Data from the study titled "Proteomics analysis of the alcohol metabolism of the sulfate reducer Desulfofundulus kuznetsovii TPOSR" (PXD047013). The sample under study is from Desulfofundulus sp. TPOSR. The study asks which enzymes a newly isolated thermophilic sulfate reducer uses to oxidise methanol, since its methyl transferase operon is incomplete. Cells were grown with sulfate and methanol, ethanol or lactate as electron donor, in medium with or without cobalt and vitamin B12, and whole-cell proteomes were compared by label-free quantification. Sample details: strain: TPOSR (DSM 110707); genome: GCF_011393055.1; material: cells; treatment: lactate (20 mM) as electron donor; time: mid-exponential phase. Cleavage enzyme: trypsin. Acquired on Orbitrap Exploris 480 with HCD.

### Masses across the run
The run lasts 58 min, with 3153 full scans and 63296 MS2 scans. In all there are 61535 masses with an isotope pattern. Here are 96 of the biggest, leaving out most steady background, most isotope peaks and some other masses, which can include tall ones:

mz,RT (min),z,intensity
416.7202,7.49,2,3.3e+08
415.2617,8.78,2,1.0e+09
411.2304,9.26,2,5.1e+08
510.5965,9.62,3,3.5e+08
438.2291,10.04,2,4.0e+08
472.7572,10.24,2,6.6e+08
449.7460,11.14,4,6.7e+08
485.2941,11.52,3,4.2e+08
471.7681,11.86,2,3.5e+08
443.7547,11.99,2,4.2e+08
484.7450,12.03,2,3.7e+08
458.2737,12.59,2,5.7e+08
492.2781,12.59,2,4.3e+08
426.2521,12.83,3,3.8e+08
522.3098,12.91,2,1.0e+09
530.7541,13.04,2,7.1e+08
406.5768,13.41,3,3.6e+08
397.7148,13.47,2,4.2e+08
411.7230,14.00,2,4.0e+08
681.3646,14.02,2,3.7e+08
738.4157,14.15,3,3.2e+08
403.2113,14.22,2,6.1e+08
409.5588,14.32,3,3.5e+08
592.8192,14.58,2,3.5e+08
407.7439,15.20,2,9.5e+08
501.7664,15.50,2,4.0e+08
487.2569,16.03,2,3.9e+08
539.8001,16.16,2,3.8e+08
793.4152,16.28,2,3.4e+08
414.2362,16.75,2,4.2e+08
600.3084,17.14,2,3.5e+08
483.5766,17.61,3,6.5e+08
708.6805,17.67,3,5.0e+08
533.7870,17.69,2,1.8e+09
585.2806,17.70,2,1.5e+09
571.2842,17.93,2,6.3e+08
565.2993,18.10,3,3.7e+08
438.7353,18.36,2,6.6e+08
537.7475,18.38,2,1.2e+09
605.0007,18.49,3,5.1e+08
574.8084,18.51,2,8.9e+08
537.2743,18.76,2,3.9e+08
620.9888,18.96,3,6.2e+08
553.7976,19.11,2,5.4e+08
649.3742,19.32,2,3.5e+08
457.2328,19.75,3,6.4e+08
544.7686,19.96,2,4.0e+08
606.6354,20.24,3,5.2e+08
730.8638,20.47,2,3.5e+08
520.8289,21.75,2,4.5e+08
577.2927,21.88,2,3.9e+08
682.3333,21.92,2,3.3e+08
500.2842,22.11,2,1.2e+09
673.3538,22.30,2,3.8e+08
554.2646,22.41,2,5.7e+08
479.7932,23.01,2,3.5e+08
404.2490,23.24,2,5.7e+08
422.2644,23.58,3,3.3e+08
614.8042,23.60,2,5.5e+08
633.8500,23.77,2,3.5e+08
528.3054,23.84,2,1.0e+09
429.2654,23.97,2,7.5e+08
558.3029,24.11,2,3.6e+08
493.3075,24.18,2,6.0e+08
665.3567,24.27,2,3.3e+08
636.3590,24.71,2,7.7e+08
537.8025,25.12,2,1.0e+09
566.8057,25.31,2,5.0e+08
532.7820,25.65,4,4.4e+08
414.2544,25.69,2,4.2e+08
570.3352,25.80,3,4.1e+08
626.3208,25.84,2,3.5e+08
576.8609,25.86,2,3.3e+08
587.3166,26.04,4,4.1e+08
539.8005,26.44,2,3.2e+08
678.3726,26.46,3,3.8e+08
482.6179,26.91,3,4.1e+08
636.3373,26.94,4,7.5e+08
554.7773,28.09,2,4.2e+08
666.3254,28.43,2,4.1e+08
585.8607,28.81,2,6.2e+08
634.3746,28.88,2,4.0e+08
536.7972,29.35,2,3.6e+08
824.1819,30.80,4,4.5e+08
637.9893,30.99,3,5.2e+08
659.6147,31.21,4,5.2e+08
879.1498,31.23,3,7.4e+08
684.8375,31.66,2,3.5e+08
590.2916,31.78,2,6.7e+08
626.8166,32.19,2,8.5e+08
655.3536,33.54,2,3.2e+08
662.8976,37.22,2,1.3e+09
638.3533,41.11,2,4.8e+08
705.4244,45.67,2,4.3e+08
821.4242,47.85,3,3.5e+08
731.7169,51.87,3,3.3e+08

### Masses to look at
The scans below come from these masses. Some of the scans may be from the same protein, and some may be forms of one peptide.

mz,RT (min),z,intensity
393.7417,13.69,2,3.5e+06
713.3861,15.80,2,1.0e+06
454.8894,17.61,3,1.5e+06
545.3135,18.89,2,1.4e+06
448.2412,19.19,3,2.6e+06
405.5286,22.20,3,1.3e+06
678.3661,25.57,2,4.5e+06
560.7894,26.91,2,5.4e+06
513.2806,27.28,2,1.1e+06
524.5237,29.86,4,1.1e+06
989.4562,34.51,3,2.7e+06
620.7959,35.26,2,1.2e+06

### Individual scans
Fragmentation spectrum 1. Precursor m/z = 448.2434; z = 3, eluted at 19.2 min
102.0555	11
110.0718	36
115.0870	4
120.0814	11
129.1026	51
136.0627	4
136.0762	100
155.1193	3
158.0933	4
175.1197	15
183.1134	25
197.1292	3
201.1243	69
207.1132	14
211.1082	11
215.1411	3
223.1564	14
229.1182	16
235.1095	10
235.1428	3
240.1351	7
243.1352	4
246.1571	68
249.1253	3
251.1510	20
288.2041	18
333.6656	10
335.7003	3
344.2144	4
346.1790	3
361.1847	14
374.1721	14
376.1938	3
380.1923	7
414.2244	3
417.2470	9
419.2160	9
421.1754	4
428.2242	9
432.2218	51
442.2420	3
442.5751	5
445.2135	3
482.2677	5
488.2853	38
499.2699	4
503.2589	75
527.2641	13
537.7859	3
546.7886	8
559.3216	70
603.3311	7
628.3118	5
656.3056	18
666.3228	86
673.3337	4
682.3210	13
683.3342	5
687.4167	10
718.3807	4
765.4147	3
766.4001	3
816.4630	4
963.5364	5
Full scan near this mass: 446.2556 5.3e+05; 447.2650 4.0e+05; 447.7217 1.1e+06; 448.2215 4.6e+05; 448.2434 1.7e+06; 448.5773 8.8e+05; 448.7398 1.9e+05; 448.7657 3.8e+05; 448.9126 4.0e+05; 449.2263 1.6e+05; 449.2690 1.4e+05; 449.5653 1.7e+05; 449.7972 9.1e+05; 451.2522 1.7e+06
Explained peaks:
175.12 y1
288.20 y2
417.25 y3
488.29 y4
559.32 y5
687.42 y6
344.21 y6++
816.46 y7
963.54 y8
482.27 y8++
546.79 y9++
603.33 y10++
251.15 b2
380.19 b3
527.26 b4
656.31 b5
428.22 b7++
158.09 y1-NH3
335.70 y6-NH3++
537.79 y9-H2O++
419.22 b7-H2O++
223.16 a2
499.27 a4
628.31 a5
442.24 precursor-H2O+++
102.06 immonium E
110.07 immonium H
120.08 immonium F
442.58 precursor-H2O+++ M+1
Shortlist:
1) HLEFEKAAELR (99%)
From: UvrABC system protein B (uvrB, A0A1M6C369, Desulfofundulus thermosubterraneus)

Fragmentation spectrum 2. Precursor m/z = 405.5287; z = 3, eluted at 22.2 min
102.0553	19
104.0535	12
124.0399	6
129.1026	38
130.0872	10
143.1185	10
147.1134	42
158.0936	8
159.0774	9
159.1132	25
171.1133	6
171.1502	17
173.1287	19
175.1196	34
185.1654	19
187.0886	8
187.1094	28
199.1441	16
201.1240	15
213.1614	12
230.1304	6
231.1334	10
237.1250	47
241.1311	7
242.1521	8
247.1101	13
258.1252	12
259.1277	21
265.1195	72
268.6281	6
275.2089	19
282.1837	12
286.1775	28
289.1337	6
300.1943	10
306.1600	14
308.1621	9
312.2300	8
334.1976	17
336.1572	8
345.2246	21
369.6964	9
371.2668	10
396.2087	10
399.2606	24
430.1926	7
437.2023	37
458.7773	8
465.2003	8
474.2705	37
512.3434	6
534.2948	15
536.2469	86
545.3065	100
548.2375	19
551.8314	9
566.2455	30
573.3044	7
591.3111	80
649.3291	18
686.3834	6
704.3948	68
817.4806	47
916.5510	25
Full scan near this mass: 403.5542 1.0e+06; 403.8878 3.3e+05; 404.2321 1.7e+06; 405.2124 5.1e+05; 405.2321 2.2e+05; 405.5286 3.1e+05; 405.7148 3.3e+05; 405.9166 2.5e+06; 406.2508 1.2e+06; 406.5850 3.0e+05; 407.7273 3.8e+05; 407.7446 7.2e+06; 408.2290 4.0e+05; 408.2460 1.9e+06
Explained peaks:
175.12 y1
306.16 y2
437.20 y3
566.25 y4
536.25 b4
268.63 b4++
649.33 b5
158.09 y1-NH3
289.13 y2-NH3
548.24 y4-H2O
241.13 b2-NH3
102.06 immonium E
104.05 immonium M
Shortlist:
1) TRYDIEMMR (99%)
From: UvrABC system protein B (uvrB, A0A1M6C369, Desulfofundulus thermosubterraneus)
Probably mixed in: LSVVILGSGDKK, 3+, precursor 405.92. Ions: y1 147.11, b2 201.12, y2 275.21, b3 300.19, b4 399.26, b5 512.34, y6 591.31, y7 704.39, y8 817.48, y9 916.55

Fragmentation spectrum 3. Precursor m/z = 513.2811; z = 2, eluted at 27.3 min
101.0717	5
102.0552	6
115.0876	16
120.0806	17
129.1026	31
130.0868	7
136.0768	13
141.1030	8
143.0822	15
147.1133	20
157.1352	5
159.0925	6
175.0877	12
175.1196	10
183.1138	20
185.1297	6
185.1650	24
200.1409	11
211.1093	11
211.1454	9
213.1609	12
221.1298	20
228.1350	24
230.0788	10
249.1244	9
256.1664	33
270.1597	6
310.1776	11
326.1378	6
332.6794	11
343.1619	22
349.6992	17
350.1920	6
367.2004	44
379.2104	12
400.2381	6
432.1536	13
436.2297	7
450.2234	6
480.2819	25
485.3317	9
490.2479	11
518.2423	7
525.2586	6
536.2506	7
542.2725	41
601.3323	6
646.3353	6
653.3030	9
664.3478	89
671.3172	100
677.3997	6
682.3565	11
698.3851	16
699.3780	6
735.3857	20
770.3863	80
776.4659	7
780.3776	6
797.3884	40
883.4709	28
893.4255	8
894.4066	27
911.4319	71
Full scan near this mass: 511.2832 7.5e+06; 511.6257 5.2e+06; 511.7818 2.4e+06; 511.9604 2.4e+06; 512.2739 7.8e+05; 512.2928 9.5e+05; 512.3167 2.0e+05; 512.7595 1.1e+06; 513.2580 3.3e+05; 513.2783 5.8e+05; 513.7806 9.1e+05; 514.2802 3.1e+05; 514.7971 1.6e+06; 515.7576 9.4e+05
Explained peaks:
175.12 y1
379.21 y3
542.27 y4
671.32 y5
770.39 y6
883.47 y7
143.08 b2
256.17 b3
653.30 y5-H2O
115.09 a2
102.06 immonium E
120.08 immonium F
136.08 immonium Y
Shortlist:
1) AALVEYGFR (85%)
2) other (15%)
From: UvrABC system protein B (uvrB, A0A1M6C369, Desulfofundulus thermosubterraneus)

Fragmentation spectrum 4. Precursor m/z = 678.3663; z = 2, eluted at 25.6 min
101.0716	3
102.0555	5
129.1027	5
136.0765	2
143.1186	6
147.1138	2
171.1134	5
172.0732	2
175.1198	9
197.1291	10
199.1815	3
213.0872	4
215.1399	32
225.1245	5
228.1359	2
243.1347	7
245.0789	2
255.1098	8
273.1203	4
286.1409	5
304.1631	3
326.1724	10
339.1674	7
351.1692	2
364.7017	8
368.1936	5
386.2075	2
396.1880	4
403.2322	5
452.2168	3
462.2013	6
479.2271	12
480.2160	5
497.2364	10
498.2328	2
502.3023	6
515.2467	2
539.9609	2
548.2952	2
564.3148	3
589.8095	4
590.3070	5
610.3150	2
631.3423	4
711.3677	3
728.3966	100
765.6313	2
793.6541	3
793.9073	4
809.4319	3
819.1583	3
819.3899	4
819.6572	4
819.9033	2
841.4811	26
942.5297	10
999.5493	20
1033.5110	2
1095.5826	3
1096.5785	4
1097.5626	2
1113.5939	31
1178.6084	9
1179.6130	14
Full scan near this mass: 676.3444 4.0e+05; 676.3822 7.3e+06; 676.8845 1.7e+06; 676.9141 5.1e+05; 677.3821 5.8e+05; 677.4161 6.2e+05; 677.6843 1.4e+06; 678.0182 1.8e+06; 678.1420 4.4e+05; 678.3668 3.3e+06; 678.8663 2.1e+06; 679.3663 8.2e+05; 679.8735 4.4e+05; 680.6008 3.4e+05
Explained peaks: nothing assigned
Shortlist: no reliable match

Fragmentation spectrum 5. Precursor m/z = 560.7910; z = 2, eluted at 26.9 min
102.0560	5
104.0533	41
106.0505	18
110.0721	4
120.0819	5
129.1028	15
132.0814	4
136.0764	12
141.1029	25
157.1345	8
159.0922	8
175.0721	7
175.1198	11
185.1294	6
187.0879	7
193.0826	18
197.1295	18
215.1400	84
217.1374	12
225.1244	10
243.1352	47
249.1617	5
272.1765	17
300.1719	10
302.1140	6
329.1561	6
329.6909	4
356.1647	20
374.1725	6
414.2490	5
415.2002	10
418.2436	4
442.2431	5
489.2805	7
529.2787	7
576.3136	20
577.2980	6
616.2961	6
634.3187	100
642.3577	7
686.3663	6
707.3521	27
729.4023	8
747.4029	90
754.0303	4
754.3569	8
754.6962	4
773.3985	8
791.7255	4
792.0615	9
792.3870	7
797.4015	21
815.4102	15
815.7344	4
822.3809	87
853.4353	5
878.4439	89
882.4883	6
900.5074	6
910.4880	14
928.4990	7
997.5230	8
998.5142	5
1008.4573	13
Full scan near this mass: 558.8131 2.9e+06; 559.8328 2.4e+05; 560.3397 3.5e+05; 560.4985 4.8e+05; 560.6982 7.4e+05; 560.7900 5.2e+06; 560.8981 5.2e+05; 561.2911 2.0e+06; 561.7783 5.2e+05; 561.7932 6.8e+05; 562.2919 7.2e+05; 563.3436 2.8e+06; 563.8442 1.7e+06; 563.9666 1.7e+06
Explained peaks:
106.05 y1
193.08 y2
577.30 y5
634.32 y6
747.40 y7
878.44 y8
243.14 b2
374.17 b3
815.41 b7
928.50 b8
175.07 y2-H2O
225.12 b2-H2O
356.16 b3-H2O
797.40 b7-H2O
910.49 b8-H2O
997.52 b9-H2O
102.06 a1
215.14 a2
900.51 a8
329.16 GRD internal
442.24 LGRD internal
104.05 immonium M
Shortlist:
1) ELMLGRDLSS (99%)
From: Uncharacterized protein (SAMN02745219_00416, A0A1M6BJK9, Desulfofundulus thermosubterraneus)

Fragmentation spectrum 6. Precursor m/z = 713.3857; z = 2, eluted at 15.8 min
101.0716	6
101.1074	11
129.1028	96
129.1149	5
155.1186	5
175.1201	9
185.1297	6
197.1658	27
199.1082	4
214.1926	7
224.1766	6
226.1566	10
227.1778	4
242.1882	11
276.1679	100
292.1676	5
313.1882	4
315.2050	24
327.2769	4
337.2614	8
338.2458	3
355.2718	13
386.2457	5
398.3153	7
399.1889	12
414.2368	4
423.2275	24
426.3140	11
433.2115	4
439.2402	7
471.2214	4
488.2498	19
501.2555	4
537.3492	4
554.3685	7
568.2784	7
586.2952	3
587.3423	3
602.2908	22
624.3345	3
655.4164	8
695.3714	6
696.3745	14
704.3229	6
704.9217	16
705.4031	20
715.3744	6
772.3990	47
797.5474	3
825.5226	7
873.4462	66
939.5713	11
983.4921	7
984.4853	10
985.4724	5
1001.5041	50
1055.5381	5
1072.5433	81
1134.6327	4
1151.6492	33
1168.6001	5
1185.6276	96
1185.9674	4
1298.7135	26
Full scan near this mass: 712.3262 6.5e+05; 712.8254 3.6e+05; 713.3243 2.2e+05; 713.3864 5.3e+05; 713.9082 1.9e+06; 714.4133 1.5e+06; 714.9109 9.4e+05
Explained peaks: nothing assigned
Shortlist: none found
Part of the spectrum fits: KILAQTGINPDTR, 2+, precursor 713.91. Ions: y1 175.12, b2 242.19, y2 276.17, b3 355.27, y4 488.25, b5 554.37, y5 602.29, b6 655.42, y6 715.37, y7 772.40, b8 825.52, y8 873.45, y9 1001.50, y10 1072.54, b11 1151.65, y11 1185.63, y12 1298.71

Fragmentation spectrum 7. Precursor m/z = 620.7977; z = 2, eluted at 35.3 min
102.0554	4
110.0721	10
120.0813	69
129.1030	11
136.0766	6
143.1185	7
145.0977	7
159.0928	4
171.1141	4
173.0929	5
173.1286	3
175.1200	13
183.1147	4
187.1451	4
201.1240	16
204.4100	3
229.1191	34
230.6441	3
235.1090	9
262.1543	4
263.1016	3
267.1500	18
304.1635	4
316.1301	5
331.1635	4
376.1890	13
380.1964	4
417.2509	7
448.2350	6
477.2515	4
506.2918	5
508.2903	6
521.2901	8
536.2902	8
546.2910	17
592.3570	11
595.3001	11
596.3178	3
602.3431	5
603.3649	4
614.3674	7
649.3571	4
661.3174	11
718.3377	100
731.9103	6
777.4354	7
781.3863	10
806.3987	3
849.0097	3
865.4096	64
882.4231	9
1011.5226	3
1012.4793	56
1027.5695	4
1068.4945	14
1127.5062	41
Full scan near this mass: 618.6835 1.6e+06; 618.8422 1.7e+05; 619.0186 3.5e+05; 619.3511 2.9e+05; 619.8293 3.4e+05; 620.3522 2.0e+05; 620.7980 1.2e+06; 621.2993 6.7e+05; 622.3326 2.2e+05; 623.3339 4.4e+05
Explained peaks:
175.12 y1
304.16 y2
417.25 y3
546.29 y4
661.32 y5
331.16 y5++
718.34 y6
865.41 y7
1012.48 y8
1127.51 y9
229.12 b2
376.19 b3
201.12 a2
235.11 DF-CO internal
263.10 DF internal
102.06 immonium E
120.08 immonium F
Shortlist:
1) IDFFGDEIER (99%)
From: UvrABC system protein B (uvrB, A0A1M6C369, Desulfofundulus thermosubterraneus)

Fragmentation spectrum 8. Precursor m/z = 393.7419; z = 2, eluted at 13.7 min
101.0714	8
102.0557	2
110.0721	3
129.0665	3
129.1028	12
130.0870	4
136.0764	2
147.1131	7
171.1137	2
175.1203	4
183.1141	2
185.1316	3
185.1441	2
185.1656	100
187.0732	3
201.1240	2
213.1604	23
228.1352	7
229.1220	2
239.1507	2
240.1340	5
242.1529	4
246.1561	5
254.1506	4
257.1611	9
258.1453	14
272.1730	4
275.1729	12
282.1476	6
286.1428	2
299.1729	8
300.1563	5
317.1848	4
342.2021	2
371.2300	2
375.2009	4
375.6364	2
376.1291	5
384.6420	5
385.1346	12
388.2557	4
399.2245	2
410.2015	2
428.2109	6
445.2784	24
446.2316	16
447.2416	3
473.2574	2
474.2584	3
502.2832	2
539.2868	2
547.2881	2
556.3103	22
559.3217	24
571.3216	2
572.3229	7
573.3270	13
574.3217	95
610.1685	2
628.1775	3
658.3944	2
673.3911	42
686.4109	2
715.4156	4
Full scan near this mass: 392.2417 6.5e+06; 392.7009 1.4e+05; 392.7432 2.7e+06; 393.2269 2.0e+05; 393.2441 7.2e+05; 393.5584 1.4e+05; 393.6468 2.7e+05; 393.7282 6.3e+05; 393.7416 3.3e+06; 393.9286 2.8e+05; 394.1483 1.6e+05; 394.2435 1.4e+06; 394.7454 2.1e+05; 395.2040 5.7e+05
Explained peaks:
147.11 y1
275.17 y2
388.26 y3
445.28 y4
574.32 y5
673.39 y6
213.16 b2
342.20 b3
399.22 b4
129.10 y1-H2O
130.09 y1-NH3
257.16 y2-H2O
258.15 y2-NH3
371.23 y3-NH3
556.31 y5-H2O
185.17 a2
171.11 GL internal
187.07 EG internal
242.15 LQ internal
282.15 EGL-H2O internal
286.14 VEG internal
299.17 GLQ internal
300.16 EGL internal
101.07 immonium Q
102.06 immonium E
Shortlist:
1) LVEGLQK (95%)
From: UvrABC system protein B (uvrB, A0A1M6C369, Desulfofundulus thermosubterraneus)
Probably mixed in: AGVLAEAR, 2+, precursor 393.73. Ions: b2 129.07, y1 175.12, b3 228.14, y2 246.16, y3 375.20, y5 559.32, y6 658.39, y7 715.42

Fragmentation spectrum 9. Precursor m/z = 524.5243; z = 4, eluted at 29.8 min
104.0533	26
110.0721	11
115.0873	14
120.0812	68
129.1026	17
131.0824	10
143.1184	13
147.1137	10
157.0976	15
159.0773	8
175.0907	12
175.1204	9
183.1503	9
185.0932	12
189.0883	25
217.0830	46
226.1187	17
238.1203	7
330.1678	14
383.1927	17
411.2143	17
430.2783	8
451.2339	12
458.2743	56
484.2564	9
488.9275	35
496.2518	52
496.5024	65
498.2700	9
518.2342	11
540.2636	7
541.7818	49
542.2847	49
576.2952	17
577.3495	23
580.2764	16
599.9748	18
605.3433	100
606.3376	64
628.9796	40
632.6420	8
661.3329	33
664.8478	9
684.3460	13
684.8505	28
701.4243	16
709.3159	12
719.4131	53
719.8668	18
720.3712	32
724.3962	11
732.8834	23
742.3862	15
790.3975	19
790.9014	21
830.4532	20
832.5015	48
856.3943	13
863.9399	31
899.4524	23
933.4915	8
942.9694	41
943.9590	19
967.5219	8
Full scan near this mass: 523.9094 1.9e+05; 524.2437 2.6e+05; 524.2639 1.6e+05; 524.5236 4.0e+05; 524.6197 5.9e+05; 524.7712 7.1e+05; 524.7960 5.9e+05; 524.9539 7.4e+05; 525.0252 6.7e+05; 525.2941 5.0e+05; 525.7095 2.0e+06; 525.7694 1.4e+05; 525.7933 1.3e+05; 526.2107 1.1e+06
Explained peaks:
175.12 y1
451.23 y3
226.12 y3++
580.28 y4
709.32 y5
856.39 y6
732.88 y11++
488.93 y11+++
790.40 y12++
863.94 y13++
576.30 y13+++
899.45 y14++
599.97 y14+++
942.97 y15++
628.98 y15+++
661.33 y16+++
496.25 y16++++
498.27 b5-H2O
183.15 a2
120.08 immonium F
496.50 y16++++ M+1
790.90 y12++ M+1
Shortlist:
1) LPSAFDNRPLKFEEFER (99%)
From: UvrABC system protein B (uvrB, A0A1M6C369, Desulfofundulus thermosubterraneus)

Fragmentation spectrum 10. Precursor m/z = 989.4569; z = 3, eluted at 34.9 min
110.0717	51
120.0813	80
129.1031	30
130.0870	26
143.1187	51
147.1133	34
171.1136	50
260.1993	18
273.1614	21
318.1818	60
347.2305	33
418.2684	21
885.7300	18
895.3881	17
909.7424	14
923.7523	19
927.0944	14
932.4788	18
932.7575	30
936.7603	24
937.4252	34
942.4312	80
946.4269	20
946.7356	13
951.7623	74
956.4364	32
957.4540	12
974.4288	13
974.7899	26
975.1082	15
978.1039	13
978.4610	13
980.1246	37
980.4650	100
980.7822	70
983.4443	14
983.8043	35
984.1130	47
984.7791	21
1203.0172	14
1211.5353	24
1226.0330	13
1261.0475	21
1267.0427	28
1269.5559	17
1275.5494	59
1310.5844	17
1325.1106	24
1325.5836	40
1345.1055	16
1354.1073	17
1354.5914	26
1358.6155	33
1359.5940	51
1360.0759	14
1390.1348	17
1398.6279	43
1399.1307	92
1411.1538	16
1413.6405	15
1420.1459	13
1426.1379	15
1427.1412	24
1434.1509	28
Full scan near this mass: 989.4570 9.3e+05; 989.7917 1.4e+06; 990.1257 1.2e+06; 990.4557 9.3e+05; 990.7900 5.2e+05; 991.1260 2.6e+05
Explained peaks: nothing assigned
Shortlist: none found

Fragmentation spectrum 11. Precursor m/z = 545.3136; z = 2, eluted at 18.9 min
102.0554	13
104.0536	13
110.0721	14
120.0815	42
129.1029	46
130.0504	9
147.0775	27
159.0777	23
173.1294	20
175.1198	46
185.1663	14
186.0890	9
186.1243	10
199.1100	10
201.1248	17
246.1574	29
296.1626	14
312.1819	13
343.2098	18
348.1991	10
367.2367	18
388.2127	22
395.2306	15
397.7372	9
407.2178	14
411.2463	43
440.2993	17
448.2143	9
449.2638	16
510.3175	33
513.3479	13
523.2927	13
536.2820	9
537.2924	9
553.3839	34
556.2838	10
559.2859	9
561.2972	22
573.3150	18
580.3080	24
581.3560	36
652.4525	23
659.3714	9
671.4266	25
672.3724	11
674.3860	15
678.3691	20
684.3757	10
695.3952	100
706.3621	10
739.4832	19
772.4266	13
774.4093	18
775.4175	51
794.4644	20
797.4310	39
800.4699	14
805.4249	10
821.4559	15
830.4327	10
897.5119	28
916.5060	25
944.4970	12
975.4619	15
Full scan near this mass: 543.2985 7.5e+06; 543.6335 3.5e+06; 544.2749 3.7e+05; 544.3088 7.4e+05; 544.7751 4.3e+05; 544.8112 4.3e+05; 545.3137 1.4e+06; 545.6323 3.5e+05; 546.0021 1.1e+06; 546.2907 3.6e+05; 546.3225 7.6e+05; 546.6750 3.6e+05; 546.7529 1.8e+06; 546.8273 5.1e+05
Explained peaks:
175.12 y1
312.18 y2
411.25 y3
510.32 y4
581.36 y5
695.40 y6
348.20 y6++
794.46 y7
397.74 y7++
296.16 b3
395.23 b4
580.31 b6
678.37 y6-NH3
897.51 b9-H2O
367.24 a4
102.06 immonium E
110.07 immonium H
Shortlist:
1) (-18.01)-EALVNAVVHR (75%)
2) other (25%)
From: Histidine kinase (GFC01_09580, A0A6N7IR11, Desulfofundulus thermobenzoicus), if the peptide is right

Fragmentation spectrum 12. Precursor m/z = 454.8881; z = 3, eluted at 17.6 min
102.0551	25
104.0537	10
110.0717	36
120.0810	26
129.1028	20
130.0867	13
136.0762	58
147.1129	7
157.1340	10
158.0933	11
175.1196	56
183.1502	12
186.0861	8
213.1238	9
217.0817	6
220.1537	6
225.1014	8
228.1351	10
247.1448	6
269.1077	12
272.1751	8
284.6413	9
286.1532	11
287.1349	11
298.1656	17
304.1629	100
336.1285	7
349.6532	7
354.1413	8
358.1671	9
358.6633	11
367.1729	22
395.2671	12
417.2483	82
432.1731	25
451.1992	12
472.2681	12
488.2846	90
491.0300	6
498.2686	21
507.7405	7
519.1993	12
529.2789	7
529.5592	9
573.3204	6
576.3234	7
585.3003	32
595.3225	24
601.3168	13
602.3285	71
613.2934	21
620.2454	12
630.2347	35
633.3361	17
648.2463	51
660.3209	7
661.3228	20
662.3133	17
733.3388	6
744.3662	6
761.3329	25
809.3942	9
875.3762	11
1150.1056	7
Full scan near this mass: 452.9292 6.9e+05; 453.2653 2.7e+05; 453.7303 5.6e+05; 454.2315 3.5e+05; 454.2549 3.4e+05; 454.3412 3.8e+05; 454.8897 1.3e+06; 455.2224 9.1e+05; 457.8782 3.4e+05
Explained peaks:
175.12 y1
304.16 y2
417.25 y3
488.28 y4
602.33 y5
432.17 b3
519.20 b4
648.25 b5
761.33 b6
875.38 b7
158.09 y1-NH3
286.15 y2-H2O
287.13 y2-NH3
585.30 y5-NH3
630.23 b5-H2O
733.34 a6
186.09 NA internal
217.08 SE internal
225.10 HS internal
228.14 IN internal
269.11 MH internal
354.14 HSE internal
102.06 immonium E
104.05 immonium M
110.07 immonium H
136.08 immonium Y
Shortlist:
1) YMHSEINAIER (99%)
From: UvrABC system protein B (uvrB, A0A1M6C369, Desulfofundulus thermosubterraneus)

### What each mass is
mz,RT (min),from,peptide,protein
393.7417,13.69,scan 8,LVEGLQK,uvrB
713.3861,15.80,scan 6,not assigned,-
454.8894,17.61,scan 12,YMHSEINAIER,uvrB
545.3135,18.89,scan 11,(-18.01)-EALVNAVVHR (uncertain),"Histidine kinase (A0A6N7IR11), if the peptide is right"
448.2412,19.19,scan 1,HLEFEKAAELR,uvrB
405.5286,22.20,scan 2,TRYDIEMMR,uvrB
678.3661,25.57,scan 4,not assigned,-
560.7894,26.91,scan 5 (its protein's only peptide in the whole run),ELMLGRDLSS,Uncharacterized protein (A0A1M6BJK9) (rests on one peptide)
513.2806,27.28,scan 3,AALVEYGFR,uvrB
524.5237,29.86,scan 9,LPSAFDNRPLKFEEFER,uvrB
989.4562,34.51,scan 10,not assigned,-
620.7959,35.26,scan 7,IDFFGDEIER,uvrB

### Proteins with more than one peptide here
- Scans 1, 2, 3, 7, 8, 9 and 12: 7 peptides of UvrABC system protein B (uvrB, A0A1M6C369, Desulfofundulus thermosubterraneus). These scans cover residues 27-33, 217-226, 293-301, 362-387, 477-487 and 644-654 of its 680 residues.